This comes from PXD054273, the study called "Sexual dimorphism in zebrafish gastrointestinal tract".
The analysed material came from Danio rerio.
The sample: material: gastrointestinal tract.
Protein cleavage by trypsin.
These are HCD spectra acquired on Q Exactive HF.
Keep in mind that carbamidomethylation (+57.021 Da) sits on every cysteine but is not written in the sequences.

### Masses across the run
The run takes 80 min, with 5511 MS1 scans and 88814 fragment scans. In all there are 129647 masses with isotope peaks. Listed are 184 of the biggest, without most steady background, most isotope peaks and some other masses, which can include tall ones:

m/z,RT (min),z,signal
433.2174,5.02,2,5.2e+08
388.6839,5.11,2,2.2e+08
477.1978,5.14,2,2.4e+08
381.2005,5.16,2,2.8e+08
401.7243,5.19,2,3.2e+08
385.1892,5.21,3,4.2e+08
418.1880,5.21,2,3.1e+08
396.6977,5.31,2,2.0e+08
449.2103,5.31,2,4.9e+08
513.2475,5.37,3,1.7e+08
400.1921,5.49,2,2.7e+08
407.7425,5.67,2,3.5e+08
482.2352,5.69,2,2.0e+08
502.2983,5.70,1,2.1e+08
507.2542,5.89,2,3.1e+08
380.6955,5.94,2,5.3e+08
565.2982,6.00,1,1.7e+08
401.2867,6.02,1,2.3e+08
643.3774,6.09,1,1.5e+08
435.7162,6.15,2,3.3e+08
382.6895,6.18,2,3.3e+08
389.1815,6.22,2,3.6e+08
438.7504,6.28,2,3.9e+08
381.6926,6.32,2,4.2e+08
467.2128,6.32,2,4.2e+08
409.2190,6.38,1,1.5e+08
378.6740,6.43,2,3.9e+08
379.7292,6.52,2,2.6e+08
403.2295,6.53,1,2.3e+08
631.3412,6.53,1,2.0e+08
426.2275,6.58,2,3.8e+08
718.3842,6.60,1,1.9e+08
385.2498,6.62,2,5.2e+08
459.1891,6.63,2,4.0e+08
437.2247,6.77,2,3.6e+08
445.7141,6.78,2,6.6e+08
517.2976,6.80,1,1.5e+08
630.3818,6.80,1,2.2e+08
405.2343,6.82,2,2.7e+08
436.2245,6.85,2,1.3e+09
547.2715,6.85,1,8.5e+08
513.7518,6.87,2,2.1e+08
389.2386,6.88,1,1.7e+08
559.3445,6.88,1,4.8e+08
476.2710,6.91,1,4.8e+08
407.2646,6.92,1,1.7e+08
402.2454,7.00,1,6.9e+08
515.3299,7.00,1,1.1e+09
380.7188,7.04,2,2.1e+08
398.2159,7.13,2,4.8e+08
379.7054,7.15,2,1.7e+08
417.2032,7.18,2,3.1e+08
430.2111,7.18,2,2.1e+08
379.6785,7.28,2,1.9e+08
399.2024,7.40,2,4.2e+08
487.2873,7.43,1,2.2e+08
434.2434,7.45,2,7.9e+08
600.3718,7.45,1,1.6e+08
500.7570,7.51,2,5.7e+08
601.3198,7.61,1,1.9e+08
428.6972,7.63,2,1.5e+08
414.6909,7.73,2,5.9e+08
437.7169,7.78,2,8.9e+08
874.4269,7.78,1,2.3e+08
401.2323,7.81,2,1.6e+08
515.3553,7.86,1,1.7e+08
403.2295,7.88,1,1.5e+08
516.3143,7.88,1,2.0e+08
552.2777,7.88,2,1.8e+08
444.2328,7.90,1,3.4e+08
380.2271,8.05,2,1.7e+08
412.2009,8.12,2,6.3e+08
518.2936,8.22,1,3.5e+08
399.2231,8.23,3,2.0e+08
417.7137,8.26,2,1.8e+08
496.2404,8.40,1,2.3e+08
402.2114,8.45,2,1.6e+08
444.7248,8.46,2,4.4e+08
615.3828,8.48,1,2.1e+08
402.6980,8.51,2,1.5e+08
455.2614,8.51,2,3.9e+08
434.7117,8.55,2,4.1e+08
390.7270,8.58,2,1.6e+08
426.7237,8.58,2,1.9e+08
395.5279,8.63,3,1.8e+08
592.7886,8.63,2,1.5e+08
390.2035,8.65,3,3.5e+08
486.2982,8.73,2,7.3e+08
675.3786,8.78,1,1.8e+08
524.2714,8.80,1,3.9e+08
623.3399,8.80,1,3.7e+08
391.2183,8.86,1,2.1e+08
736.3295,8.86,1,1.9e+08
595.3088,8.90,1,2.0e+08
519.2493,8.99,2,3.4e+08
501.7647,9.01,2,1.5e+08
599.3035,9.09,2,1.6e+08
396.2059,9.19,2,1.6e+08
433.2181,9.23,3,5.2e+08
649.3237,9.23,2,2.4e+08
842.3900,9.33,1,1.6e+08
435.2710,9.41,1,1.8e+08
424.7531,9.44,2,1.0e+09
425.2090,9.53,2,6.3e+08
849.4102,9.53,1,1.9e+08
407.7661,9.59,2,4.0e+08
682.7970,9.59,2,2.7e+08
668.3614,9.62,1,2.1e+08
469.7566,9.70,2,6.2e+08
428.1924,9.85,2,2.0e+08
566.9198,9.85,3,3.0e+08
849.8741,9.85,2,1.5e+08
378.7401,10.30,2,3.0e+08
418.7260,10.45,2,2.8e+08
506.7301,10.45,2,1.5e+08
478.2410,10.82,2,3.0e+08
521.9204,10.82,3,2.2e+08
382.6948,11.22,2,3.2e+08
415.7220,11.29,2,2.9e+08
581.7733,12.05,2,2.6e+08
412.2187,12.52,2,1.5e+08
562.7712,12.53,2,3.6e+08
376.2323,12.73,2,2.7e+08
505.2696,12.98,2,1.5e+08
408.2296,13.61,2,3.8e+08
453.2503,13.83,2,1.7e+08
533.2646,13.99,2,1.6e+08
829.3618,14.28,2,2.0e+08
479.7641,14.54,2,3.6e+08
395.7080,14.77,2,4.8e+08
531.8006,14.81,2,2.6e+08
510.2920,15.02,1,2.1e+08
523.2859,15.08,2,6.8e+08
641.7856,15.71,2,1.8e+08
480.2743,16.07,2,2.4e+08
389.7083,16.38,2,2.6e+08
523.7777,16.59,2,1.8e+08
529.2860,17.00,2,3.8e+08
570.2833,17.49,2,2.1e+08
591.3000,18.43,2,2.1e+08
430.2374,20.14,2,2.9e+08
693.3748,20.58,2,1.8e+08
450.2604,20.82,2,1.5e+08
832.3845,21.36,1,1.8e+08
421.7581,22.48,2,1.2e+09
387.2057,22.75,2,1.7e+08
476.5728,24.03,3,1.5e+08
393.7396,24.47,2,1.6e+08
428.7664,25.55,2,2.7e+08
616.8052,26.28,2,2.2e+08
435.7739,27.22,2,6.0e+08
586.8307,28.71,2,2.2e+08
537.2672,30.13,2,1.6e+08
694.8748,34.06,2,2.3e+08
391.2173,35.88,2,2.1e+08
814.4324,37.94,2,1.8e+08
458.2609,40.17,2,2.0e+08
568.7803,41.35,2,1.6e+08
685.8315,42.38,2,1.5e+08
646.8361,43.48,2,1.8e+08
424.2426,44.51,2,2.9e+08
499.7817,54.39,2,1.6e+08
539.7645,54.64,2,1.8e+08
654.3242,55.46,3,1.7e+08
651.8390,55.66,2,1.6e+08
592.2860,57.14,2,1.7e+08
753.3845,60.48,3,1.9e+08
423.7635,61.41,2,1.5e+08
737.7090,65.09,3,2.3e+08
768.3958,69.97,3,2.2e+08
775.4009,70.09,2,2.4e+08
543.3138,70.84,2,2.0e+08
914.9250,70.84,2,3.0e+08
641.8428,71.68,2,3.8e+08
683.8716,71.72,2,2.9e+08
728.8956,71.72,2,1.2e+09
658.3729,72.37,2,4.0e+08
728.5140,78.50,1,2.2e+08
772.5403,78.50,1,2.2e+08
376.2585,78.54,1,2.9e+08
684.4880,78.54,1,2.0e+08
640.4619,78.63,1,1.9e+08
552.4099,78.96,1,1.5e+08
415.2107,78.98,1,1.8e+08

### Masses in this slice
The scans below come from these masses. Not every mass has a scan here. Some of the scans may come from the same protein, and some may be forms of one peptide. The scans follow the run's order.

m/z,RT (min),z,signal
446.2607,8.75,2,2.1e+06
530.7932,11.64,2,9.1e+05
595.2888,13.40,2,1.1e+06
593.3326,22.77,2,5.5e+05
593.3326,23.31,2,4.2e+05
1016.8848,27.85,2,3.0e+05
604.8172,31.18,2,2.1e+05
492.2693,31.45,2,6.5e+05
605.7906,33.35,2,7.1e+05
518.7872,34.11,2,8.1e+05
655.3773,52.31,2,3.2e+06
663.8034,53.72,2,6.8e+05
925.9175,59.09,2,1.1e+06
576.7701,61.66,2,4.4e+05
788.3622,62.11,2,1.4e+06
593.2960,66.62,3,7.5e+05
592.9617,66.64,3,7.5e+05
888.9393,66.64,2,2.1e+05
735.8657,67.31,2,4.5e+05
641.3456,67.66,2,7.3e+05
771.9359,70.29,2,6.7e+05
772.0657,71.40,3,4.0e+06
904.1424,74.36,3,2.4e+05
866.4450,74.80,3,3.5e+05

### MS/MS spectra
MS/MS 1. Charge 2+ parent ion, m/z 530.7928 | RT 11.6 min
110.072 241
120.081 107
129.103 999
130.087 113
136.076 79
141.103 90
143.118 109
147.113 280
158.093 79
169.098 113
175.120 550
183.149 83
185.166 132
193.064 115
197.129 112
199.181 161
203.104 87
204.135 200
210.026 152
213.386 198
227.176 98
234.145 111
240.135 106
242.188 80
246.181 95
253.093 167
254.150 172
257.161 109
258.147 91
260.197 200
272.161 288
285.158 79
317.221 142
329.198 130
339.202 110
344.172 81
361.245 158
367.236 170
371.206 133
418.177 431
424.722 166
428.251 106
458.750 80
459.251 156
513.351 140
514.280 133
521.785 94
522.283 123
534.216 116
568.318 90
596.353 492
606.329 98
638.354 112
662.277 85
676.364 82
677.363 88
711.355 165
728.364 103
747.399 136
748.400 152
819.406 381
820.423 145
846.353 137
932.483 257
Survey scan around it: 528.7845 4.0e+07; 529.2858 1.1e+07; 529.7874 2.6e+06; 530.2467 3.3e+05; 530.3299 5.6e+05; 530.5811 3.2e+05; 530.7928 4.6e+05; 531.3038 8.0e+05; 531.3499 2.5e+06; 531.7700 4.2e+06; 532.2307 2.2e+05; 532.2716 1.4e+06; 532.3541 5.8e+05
Sequence: KLADYVHSK (prob. 99%)
Matched peaks:
y1: 147.11
y2: 234.15
y3: 371.21
y7: 819.41
y8: 932.48
b2: 242.19
b4: 428.25
y1-H2O: 129.10
y1-NH3: 130.09
p-H2O++: 521.79
p-NH3++: 522.28
imm. H: 110.07
imm. Y: 136.08

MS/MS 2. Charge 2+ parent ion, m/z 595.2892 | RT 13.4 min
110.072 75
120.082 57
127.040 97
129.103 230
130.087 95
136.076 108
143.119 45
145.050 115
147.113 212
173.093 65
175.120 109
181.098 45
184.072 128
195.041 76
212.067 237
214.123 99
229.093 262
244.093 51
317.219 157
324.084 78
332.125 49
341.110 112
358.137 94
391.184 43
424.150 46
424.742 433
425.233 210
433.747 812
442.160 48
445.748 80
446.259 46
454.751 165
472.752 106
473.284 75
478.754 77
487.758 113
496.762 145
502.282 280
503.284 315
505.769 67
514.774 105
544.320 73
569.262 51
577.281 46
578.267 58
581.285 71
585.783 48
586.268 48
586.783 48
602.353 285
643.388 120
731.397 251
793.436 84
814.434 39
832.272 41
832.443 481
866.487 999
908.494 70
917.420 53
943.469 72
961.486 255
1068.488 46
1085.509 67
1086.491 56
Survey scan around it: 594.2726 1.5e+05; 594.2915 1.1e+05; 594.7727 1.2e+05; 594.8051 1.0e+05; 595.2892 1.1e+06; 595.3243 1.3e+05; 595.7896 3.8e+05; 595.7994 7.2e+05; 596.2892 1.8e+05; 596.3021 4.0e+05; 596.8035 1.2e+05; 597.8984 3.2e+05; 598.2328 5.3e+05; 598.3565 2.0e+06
Sequence: NNETEVGEGIK (prob. 99%)
Matched peaks:
y1: 147.11
y3: 317.22
y4: 446.26
y5: 503.28
y6: 602.35
y7: 731.40
y8: 832.44
y9: 961.49
b2: 229.09
b3: 358.14
y1-H2O: 129.10
y1-NH3: 130.09
y8-H2O: 814.43
y9-H2O: 943.47
b2-NH3: 212.07
b3-NH3: 341.11
b4-NH3: 442.16
GEG internal: 244.09

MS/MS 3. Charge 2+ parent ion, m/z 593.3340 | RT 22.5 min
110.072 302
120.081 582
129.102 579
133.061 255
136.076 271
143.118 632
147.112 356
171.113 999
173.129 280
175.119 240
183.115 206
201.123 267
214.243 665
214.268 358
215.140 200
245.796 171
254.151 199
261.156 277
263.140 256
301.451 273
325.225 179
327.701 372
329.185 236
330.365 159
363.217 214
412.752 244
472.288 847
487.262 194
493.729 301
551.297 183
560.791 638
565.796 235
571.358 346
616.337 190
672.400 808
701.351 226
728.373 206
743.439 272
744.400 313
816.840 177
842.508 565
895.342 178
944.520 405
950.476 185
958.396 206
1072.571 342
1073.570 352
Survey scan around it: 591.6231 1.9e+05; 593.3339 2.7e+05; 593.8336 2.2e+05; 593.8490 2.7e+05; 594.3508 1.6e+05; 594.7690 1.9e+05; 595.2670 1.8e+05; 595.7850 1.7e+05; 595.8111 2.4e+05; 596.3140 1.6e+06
Sequence: IGASIQNQLNK (prob. 99%)
Matched peaks:
y1: 147.11
y2: 261.16
y5: 616.34
y6: 744.40
y8: 944.52
y10: 1072.57
b2: 171.11
b4: 329.19
y1-H2O: 129.10
a2: 143.12
y10 iso1: 1073.57

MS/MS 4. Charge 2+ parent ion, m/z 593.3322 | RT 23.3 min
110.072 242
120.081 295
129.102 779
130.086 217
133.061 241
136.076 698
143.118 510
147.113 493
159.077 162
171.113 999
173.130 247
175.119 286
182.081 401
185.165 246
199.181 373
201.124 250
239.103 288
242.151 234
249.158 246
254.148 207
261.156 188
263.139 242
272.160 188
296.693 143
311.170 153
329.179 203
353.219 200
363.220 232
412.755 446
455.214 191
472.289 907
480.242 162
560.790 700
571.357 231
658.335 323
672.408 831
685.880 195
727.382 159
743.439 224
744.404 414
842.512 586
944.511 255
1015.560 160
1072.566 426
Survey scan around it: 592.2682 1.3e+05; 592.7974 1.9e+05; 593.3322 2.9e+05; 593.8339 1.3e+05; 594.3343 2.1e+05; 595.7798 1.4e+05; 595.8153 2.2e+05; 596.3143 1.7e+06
Same precursor as scan 3. Recurring here: that scan's b2, b4, y1, y2, y6, y8 and y10.
Sequence: IGASIQNQLNK (prob. 99%)
Matched peaks:
y1: 147.11
y2: 261.16
y6: 744.40
y8: 944.51
y9: 1015.56
y10: 1072.57
b2: 171.11
b3: 242.15
b4: 329.18
y1-H2O: 129.10
y1-NH3: 130.09
y6-NH3: 727.38
b4-H2O: 311.17
a2: 143.12
ASI-H2O internal: 254.15
ASI internal: 272.16

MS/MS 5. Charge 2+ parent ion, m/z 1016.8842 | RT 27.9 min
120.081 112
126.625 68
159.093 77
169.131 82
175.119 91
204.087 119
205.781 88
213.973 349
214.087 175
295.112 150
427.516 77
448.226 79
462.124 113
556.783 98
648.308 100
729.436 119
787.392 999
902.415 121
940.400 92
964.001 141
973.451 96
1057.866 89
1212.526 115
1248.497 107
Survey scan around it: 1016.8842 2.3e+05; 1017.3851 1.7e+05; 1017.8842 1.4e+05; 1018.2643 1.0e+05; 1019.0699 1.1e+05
Sequence: FM(+15.99)CNTDCDADPQNCIR (prob. 90%)
Matched peaks:
y1: 175.12
y3: 448.23
y6: 787.39
y7: 902.42
y8: 973.45
y10: 1248.50
b2: 295.11
imm. F: 120.08

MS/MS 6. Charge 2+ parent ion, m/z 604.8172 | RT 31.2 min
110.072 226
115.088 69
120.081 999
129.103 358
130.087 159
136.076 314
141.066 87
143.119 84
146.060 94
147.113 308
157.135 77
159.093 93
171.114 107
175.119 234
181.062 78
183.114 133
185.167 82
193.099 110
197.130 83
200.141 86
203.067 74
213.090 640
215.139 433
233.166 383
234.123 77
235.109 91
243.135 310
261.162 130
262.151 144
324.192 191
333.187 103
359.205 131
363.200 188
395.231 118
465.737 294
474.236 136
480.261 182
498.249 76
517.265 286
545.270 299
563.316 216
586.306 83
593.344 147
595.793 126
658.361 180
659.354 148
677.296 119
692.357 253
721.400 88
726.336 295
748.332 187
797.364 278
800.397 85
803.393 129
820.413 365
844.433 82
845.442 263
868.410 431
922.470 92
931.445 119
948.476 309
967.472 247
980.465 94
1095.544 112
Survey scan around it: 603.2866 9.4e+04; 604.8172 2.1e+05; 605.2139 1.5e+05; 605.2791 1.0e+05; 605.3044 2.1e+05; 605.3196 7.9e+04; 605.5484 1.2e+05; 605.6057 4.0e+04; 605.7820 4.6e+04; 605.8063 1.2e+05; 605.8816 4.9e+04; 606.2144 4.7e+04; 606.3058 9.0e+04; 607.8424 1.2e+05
Sequence: LFQQESLTSR (prob. 99%)
Matched peaks:
y1: 175.12
y2: 262.15
y3: 363.20
y5: 563.32
y6: 692.36
y7: 820.41
y8: 948.48
y9: 1095.54
b2: 261.16
y7-NH3: 803.39
y8-NH3: 931.45
y8-H2O++: 465.74
a2: 233.17
imm. F: 120.08

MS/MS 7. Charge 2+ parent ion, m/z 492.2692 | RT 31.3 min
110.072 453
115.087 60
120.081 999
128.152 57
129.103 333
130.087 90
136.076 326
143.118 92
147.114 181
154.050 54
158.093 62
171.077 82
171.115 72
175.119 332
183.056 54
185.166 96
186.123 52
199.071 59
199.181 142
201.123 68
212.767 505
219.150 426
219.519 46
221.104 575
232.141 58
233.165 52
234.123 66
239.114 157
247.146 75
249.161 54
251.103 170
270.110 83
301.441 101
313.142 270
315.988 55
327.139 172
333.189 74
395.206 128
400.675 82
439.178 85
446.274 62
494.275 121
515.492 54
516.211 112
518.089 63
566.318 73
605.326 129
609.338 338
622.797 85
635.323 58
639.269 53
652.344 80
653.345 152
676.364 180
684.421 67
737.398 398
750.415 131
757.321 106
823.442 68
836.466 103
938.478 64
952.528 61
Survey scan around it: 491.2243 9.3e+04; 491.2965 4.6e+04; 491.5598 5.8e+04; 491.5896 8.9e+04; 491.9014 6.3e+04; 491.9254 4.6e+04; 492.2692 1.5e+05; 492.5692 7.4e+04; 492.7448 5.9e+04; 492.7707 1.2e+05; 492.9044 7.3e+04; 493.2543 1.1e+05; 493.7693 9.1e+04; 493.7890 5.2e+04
Sequence: FVQYLASR (prob. 99%)
Matched peaks:
y1: 175.12
y3: 333.19
y4: 446.27
y5: 609.34
y6: 737.40
y7: 836.47
b2: 247.15
y1-NH3: 158.09
a2: 219.15
imm. F: 120.08
imm. Y: 136.08

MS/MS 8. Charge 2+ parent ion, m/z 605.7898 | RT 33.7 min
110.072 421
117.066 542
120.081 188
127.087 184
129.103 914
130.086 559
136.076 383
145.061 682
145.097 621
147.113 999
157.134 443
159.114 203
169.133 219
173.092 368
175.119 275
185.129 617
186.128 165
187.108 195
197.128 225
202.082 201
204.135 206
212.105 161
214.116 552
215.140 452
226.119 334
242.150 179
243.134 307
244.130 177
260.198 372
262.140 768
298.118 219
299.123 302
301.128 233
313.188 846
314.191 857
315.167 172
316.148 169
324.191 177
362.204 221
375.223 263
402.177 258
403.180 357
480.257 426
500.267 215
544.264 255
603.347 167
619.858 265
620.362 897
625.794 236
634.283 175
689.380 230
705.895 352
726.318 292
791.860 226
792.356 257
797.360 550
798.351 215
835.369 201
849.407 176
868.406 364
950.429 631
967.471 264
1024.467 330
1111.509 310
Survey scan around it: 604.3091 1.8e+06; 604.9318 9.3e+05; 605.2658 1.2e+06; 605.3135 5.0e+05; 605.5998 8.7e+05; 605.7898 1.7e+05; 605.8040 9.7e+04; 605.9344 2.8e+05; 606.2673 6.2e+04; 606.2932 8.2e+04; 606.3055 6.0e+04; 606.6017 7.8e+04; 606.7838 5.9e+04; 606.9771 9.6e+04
Sequence: VSGAVYWGDEK (prob. 98%)
Matched peaks:
y1: 147.11
y5: 634.28
y9: 1024.47
y10: 1111.51
b2: 187.11
b3: 244.13
b4: 315.17
y1-H2O: 129.10
y1-NH3: 130.09
y8-NH3: 950.43
b3-H2O: 226.12
a2: 159.11
imm. Y: 136.08

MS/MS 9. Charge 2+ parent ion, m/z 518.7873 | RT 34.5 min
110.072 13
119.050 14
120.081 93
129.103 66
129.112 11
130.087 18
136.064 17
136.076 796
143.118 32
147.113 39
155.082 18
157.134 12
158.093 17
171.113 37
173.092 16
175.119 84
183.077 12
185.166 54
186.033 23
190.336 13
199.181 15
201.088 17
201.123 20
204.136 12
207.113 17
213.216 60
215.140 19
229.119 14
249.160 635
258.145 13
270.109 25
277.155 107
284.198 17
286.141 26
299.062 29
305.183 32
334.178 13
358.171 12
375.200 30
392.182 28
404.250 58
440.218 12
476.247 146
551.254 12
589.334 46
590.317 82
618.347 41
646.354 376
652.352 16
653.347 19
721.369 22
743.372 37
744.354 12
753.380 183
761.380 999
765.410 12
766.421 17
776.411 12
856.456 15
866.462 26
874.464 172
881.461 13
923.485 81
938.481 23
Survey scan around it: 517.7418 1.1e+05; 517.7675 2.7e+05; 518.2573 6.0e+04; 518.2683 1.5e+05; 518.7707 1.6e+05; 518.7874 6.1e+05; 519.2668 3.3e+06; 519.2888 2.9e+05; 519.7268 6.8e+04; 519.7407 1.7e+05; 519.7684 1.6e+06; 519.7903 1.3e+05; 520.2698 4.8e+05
Sequence: LGIYADVGTK (prob. 99%)
Matched peaks:
y1: 147.11
y3: 305.18
y4: 404.25
y6: 590.32
y7: 753.38
y8: 866.46
y9: 923.49
b2: 171.11
b3: 284.20
y1-H2O: 129.10
y1-NH3: 130.09
a2: 143.12
VGT internal: 258.15
ADV internal: 286.14
GIY internal: 334.18
imm. Y: 136.08
Further peaks fit a co-eluting peptide: YLDGLTAER (2+), giving y1 175.12, b2 277.16, y3 375.20, b3 392.18, y4 476.25, y5 589.33, y6 646.35, y7 761.38, y8 874.46

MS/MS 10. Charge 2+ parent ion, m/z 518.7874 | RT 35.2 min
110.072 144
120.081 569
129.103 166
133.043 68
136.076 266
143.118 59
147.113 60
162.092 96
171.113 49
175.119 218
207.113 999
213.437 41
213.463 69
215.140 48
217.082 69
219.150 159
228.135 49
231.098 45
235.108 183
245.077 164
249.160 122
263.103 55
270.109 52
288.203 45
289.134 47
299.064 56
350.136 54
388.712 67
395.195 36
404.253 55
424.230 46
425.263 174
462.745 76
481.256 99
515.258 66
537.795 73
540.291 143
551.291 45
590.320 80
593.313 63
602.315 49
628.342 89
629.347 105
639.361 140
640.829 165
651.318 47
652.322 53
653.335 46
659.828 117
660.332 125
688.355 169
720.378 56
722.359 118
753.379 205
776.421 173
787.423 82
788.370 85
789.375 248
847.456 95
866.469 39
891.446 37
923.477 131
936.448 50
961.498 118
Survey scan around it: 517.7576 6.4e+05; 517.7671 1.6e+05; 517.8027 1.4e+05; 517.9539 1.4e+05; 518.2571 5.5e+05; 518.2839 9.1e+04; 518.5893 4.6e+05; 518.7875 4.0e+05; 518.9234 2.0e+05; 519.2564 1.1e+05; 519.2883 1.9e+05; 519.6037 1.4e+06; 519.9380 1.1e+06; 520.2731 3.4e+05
Same precursor as scan 9. Recurring here: that scan's b2, y1, y4, y6, y7, y8 and y9.
Sequence: LGIYADVGTK (prob. 90%)
Matched peaks:
y1: 147.11
y4: 404.25
y6: 590.32
y7: 753.38
y8: 866.47
y9: 923.48
b2: 171.11
y1-H2O: 129.10
a2: 143.12
imm. Y: 136.08

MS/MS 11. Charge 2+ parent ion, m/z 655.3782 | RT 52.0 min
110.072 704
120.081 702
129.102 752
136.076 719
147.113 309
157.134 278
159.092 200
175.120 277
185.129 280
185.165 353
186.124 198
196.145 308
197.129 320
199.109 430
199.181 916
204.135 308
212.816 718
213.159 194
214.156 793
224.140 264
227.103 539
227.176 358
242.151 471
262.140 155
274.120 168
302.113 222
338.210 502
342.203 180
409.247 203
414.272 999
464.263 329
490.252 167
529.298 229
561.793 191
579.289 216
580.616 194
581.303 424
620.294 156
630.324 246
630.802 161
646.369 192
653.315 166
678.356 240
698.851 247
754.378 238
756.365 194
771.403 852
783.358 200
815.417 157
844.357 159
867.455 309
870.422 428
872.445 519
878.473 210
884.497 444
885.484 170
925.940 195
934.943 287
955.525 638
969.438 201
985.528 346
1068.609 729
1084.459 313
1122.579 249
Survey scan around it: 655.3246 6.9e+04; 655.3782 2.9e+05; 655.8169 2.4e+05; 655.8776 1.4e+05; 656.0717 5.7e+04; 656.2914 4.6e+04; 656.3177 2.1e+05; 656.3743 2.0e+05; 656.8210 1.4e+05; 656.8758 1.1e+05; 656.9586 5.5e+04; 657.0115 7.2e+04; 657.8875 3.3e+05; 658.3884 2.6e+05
Sequence: QIIAINQDPLGK (prob. 99%)
Matched peaks:
y1: 147.11
y2: 204.14
y4: 414.27
y5: 529.30
y7: 771.40
y9: 955.53
y10: 1068.61
b2: 242.15
y1-H2O: 129.10
y2-H2O: 186.12
y7-NH3: 754.38
y8-NH3: 867.46
b2-H2O: 224.14
b3-NH3: 338.21
b4-NH3: 409.25
b8-H2O: 878.47
a2: 214.16
p-H2O++: 646.37

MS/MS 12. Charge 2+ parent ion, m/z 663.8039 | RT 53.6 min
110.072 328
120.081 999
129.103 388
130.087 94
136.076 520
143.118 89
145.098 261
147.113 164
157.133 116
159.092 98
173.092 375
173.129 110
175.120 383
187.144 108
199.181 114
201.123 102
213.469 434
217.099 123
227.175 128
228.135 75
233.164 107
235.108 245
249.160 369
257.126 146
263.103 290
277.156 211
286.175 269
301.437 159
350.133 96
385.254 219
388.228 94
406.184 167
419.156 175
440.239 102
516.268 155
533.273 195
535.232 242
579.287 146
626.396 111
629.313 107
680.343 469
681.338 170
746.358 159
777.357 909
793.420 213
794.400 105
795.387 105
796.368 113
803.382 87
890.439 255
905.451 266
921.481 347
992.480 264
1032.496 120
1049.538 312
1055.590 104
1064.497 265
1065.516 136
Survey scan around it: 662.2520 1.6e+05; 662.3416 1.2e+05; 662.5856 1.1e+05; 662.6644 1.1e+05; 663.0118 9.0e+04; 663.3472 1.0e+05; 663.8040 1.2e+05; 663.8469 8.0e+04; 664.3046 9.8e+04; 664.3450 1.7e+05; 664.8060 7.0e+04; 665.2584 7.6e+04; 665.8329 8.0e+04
Sequence: FDSSILEEACR (prob. 99%)
Matched peaks:
y1: 175.12
y3: 406.18
y4: 535.23
y6: 777.36
y7: 890.44
y9: 1064.50
b2: 263.10
b3: 350.13
b4-H2O: 419.16
a2: 235.11
imm. F: 120.08

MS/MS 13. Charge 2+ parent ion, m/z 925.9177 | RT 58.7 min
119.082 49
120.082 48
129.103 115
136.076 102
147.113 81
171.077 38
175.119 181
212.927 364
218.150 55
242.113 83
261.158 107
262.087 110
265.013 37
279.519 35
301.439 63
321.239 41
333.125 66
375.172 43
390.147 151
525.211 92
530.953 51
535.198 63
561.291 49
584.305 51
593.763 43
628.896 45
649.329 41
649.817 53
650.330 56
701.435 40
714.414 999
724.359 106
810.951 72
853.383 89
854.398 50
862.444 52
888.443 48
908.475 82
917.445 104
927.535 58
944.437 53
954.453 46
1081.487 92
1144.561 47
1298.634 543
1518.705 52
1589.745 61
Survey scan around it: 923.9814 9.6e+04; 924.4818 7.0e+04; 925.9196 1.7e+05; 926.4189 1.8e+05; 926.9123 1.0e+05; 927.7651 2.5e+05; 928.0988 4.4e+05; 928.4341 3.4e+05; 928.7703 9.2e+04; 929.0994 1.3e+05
Sequence: TCAGYPGSLGYYDIDAK (prob. 99%)
Matched peaks:
y1: 147.11
y2: 218.15
y5: 561.29
y6: 724.36
y8: 944.44
y10: 1144.56
y12: 1298.63
y12++: 649.82
y14: 1518.71
y15: 1589.75
b2: 262.09
b3: 333.13
b4: 390.15
y1-H2O: 129.10
b5-H2O: 535.20
PGS internal: 242.11
imm. Y: 136.08

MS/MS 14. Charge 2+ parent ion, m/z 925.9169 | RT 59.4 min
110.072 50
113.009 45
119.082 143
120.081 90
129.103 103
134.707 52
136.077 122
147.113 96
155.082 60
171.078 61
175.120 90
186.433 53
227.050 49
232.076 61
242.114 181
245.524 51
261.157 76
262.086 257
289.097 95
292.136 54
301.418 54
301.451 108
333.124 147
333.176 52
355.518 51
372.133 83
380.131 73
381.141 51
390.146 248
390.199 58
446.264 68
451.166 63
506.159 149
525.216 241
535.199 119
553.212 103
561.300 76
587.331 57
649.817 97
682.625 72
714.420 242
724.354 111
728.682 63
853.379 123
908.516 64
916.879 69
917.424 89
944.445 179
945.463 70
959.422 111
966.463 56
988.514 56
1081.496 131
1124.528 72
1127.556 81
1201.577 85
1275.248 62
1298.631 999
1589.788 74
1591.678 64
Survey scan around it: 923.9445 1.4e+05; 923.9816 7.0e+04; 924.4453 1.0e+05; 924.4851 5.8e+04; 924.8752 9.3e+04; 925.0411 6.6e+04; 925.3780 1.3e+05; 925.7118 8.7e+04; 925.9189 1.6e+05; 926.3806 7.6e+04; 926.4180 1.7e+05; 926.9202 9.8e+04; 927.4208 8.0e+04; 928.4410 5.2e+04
Same precursor as scan 13. Recurring here: scan 13's b2, b3, b4, y1, y6, y8, y12 and y12++.
Sequence: TCAGYPGSLGYYDIDAK (prob. 99%)
Matched peaks:
y1: 147.11
y3: 333.18
y4: 446.26
y6: 724.35
y8: 944.45
y11: 1201.58
y12: 1298.63
y12++: 649.82
b2: 262.09
b3: 333.12
b4: 390.15
b5: 553.21
y1-H2O: 129.10
b4-H2O: 372.13
b5-H2O: 535.20
a5: 525.22
PG internal: 155.08
CA internal: 232.08
PGS internal: 242.11
CAG internal: 289.10
imm. Y: 136.08

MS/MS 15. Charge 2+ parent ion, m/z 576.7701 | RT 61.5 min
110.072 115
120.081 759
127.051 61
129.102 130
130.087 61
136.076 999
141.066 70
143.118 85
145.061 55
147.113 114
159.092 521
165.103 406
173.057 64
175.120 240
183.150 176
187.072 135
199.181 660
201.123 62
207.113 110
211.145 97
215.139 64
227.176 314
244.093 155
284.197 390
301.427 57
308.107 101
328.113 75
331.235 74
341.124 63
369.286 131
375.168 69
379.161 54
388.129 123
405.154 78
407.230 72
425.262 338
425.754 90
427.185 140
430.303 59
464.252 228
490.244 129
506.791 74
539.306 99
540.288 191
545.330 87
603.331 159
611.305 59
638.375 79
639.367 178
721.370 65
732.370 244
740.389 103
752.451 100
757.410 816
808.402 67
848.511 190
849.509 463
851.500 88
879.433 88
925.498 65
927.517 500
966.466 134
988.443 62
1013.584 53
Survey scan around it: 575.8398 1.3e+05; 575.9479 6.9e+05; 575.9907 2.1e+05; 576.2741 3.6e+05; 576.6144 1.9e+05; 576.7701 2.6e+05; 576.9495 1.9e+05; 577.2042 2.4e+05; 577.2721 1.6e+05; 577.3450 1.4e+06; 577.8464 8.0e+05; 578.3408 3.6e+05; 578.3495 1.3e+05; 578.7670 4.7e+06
Sequence: ADSFELWER (prob. 95%)
Matched peaks:
y1: 175.12
y3: 490.24
y4: 603.33
y5: 732.37
y6: 879.43
y7: 966.47
b2: 187.07
imm. F: 120.08
imm. W: 159.09

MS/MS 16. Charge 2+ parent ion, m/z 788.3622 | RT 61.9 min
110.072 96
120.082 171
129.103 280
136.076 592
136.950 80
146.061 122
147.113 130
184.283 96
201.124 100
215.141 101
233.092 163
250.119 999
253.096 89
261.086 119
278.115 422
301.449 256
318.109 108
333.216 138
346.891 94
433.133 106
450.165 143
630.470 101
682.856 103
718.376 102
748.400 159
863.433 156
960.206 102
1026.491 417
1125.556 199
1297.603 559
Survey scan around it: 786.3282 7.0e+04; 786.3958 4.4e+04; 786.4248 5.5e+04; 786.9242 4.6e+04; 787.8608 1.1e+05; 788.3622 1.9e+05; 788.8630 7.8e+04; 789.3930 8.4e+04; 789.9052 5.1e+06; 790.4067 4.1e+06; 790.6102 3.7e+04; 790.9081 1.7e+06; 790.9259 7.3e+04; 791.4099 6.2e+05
Sequence: NYGDVYDQWTSVK selected as M+1 (prob. 99%)
Matched peaks:
y1: 147.11
y3: 333.22
y6: 748.40
y7: 863.43
y8: 1026.49
y9: 1125.56
y11: 1297.60
b2: 278.12
b4: 450.17
y1-H2O: 129.10
b2-NH3: 261.09
b3-NH3: 318.11
b4-NH3: 433.13
a2: 250.12
imm. Y: 136.08

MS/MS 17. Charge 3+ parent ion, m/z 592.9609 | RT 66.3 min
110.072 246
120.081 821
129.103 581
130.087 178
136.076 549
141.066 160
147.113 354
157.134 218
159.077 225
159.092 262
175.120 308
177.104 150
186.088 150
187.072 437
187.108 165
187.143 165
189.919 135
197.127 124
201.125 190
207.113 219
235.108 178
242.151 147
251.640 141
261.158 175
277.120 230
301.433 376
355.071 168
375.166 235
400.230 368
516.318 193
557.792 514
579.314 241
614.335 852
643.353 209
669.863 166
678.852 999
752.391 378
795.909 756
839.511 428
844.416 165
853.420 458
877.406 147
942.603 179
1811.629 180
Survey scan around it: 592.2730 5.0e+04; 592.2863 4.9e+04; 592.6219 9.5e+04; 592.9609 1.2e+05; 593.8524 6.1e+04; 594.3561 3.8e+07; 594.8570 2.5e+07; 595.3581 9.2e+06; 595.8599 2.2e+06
Sequence: ADSFELWERPLSGNR (prob. 99%)
Matched peaks:
y1: 175.12
y6: 643.35
y7++: 400.23
y9++: 557.79
y10++: 614.34
y11++: 678.85
y12++: 752.39
y13++: 795.91
y14++: 853.42
b2: 187.07
y14-H2O++: 844.42
a2: 159.08
LS internal: 201.13
SF-CO internal: 207.11
SF internal: 235.11
FE internal: 277.12
imm. F: 120.08
imm. W: 159.09

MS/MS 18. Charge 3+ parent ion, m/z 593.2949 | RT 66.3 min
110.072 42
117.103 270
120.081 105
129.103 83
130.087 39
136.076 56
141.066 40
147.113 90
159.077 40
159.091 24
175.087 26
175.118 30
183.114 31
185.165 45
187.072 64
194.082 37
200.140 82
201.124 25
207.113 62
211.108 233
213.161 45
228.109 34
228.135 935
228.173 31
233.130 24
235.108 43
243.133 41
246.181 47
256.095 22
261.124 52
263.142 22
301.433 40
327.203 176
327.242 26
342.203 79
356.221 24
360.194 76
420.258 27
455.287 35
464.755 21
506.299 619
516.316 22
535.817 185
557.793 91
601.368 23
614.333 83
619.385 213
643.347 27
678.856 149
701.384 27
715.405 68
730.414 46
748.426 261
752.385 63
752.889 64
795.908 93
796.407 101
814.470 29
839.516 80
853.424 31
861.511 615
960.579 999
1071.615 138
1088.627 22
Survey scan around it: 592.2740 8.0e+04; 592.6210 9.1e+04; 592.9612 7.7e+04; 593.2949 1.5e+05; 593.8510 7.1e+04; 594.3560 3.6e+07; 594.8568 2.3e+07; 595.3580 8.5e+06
Sequence: ADSFELWERPLSGNR selected as M+1 (prob. 90%)
Matched peaks:
y1: 175.12
y6: 643.35
y8++: 464.76
y9++: 557.79
y10++: 614.33
y11++: 678.86
y12++: 752.39
y13++: 795.91
y14++: 853.42
b2: 187.07
b3-H2O: 256.10
a2: 159.08
imm. F: 120.08
imm. W: 159.09
y12++ iso1: 752.89
y13++ iso1: 796.41

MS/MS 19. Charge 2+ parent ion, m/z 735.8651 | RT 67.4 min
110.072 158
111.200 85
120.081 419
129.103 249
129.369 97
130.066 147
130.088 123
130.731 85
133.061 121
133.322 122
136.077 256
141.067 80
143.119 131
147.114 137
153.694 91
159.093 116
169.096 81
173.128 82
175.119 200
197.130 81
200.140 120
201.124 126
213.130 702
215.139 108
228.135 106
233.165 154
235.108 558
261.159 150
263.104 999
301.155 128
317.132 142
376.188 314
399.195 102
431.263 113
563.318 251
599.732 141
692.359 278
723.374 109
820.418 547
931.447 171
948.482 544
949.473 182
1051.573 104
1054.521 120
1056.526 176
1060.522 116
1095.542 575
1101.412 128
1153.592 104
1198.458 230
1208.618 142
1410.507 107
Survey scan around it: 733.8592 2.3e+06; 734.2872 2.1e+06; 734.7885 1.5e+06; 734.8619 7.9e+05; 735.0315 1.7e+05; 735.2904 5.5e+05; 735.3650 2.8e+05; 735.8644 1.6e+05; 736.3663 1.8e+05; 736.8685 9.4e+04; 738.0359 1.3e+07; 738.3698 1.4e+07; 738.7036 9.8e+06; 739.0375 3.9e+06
Against scan 6, the neutral mass is about 262.10 Da heavier. Shared peaks include that scan's y1, y5, y6, y7, y8 and y9.
Sequence: DFLFQQESLTSR (prob. 99%)
Matched peaks:
y1: 175.12
y5: 563.32
y6: 692.36
y7: 820.42
y8: 948.48
y9: 1095.54
y10: 1208.62
b2: 263.10
b3: 376.19
y8-NH3: 931.45
a2: 235.11
SL-CO internal: 173.13
LT-H2O internal: 197.13
SL internal: 201.12
LT internal: 215.14
FL-CO internal: 233.17
FL internal: 261.16
imm. F: 120.08

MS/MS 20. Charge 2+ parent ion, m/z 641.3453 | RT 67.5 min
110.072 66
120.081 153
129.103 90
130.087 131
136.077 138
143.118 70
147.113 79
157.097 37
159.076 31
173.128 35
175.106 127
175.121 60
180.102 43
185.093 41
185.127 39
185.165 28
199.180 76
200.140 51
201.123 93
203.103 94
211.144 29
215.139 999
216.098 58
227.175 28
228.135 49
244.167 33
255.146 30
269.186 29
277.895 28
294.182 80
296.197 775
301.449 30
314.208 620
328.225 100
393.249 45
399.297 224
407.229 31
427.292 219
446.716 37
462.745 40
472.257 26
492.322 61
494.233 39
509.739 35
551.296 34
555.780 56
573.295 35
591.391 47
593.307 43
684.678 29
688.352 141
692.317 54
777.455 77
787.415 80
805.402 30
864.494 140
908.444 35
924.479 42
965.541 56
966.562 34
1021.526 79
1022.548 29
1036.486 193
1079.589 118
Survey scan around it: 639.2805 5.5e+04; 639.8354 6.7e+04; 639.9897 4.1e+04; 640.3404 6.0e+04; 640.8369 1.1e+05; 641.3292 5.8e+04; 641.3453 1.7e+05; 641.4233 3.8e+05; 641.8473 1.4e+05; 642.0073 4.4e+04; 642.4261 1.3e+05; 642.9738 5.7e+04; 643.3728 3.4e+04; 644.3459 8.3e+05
Sequence: TTNTSWVVVFK (prob. 99%)
Matched peaks:
y1: 147.11
y2: 294.18
y3: 393.25
y4: 492.32
y5: 591.39
y5++: 296.20
y6: 777.46
y7: 864.49
y8: 965.54
y9: 1079.59
b2: 203.10
y1-H2O: 129.10
y1-NH3: 130.09
b2-H2O: 185.09
a2: 175.11
SWVV internal: 472.26
imm. F: 120.08

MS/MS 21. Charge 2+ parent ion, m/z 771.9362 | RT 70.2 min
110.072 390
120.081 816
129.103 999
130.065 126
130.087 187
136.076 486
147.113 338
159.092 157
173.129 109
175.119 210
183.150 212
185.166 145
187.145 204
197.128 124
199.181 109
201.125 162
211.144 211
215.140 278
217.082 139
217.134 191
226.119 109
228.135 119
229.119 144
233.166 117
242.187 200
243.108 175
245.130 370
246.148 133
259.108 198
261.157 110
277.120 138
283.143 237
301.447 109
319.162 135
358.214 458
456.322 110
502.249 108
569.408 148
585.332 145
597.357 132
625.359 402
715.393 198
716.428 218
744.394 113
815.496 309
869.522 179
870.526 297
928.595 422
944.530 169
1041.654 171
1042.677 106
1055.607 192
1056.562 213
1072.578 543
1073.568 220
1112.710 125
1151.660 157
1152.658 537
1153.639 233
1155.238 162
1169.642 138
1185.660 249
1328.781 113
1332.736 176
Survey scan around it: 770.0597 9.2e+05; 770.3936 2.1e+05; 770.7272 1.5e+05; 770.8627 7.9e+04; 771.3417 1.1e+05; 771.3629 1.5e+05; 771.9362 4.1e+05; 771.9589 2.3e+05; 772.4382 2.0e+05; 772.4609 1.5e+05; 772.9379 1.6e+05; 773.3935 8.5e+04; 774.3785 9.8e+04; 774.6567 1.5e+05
Relative to scan 3, the neutral mass is about 357.20 Da heavier. The peaks in common include scan 3's y1, y2, y6, y8 and y10.
Sequence: IPFIGASIQNQLNK (prob. 99%)
Matched peaks:
y1: 147.11
y2: 261.16
y6: 744.39
y8: 944.53
y10: 1072.58
y11: 1185.66
y12: 1332.74
y13++: 715.39
b2: 211.14
b3: 358.21
b11: 1169.64
y1-H2O: 129.10
y1-NH3: 130.09
a2: 183.15
imm. F: 120.08
Further peaks fit a co-eluting peptide: ITSEALLVTQQLVK (2+), giving b2 215.14, b5 502.25, y6 716.43, y7 815.50, y10 1112.71, y12 1328.78

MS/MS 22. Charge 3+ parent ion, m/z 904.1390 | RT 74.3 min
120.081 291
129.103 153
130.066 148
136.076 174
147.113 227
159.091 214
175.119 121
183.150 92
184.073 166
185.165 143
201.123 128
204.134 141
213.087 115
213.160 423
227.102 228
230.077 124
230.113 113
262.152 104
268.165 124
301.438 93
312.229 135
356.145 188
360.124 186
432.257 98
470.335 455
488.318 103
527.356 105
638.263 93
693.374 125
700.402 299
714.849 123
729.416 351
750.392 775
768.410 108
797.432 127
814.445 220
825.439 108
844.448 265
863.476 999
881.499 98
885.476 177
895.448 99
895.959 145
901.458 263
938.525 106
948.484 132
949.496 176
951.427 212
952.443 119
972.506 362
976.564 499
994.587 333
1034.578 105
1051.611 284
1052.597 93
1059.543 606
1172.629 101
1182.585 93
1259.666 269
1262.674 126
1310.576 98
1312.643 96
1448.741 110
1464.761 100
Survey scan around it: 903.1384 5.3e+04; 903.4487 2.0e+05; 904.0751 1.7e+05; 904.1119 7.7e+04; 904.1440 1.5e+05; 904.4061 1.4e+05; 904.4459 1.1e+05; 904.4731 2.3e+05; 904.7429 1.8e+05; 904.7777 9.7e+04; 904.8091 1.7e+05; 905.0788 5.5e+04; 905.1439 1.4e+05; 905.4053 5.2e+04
Sequence: IVVPVAGPGGWNDPDM(+15.99)LIIGNFGLSR (prob. 90%)
Matched peaks:
y1: 175.12
y2: 262.15
y4: 432.26
y6: 693.37
y7: 750.39
y8: 863.48
y9: 976.56
b2: 213.16
b3: 312.23
a2: 185.17
PVA internal: 268.17
PDM(+15.99) internal: 360.12
imm. F: 120.08
imm. W: 159.09

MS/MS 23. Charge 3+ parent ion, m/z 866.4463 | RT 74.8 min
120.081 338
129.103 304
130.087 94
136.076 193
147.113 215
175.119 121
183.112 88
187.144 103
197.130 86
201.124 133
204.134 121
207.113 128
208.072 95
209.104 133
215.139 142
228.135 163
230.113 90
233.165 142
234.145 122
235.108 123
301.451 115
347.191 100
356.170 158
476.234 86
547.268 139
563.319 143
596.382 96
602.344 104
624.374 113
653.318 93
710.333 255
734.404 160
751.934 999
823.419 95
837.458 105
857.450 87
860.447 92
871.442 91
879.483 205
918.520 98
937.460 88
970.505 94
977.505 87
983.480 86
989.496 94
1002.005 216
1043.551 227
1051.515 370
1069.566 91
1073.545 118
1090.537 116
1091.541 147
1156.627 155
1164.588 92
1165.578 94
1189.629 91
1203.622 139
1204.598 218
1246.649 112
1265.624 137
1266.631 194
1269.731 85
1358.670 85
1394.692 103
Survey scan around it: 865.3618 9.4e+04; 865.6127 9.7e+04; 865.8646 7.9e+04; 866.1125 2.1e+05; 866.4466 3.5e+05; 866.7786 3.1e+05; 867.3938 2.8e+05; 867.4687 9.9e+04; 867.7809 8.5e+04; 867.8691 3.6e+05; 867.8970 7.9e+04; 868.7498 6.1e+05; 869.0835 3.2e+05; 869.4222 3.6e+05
Sequence: IDKVQFEETIQTLNNLYAEAEK selected as M+1 (prob. 98%)
Matched peaks:
y1: 147.11
y3: 347.19
y4: 476.23
y5: 547.27
y6: 710.33
y7: 823.42
y8: 937.46
y10: 1164.59
y11: 1265.62
b7: 860.45
b8: 989.50
b9: 1090.54
b10: 1203.62
y1-H2O: 129.10
y1-NH3: 130.09
a2: 201.12
imm. F: 120.08
imm. Y: 136.08
b9 iso1: 1091.54
y11 iso1: 1266.63

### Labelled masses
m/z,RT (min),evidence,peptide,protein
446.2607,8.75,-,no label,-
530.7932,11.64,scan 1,KLADYVHSK,gla
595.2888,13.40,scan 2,NNETEVGEGIK,a variant or close relative of akr1b1.1
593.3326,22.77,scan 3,IGASIQNQLNK,sgpl1
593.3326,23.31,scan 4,IGASIQNQLNK,sgpl1
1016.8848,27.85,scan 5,FM(+15.99)CNTDCDADPQNCIR,gla
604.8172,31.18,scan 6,LFQQESLTSR,sgpl1
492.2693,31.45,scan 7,FVQYLASR,a variant or close relative of picalmb
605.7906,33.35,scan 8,VSGAVYWGDEK,sgpl1
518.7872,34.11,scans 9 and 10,LGIYADVGTK,gla
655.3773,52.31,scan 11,QIIAINQDPLGK,gla
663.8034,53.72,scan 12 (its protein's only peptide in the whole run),FDSSILEEACR,adcy9a (rests on one peptide)
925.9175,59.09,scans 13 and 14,TCAGYPGSLGYYDIDAK,gla
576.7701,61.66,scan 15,ADSFELWER,gla
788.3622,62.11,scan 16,NYGDVYDQWTSVK selected as M+1,gla
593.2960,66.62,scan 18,ADSFELWERPLSGNR selected as M+1,gla
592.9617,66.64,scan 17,ADSFELWERPLSGNR,gla
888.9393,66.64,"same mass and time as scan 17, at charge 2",ADSFELWERPLSGNR,gla
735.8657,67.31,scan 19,DFLFQQESLTSR,sgpl1
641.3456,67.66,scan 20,TTNTSWVVVFK,picalmb
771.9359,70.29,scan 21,IPFIGASIQNQLNK,sgpl1
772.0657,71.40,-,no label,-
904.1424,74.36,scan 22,IVVPVAGPGGWNDPDM(+15.99)LIIGNFGLSR,gla
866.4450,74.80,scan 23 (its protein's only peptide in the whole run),IDKVQFEETIQTLNNLYAEAEK selected as M+1,golga7 (rests on one peptide)

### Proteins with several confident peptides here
- Scans 1, 5, 9, 10, 11, 13, 14, 15, 16, 17, 18 and 22: 9 peptides of Alpha-galactosidase (gla, F1Q5G5). These scans cover residues 39-54, 108-116, 120-146, 217-229, 241-266, 304-315 and 323-337 of its 409 residues.
- Scans 3, 4, 6, 8, 19 and 21: 5 peptides of sphinganine-1-phosphate aldolase (sgpl1, A0A2R8Q3N8). These scans cover residues 55-66, 78-91 and 143-153 of its 574 residues.
- Scans 7 and 20: 2 peptides of Phosphatidylinositol-binding clathrin assembly protein (picalmb, A0A8M6Z9M1) or of its close relatives.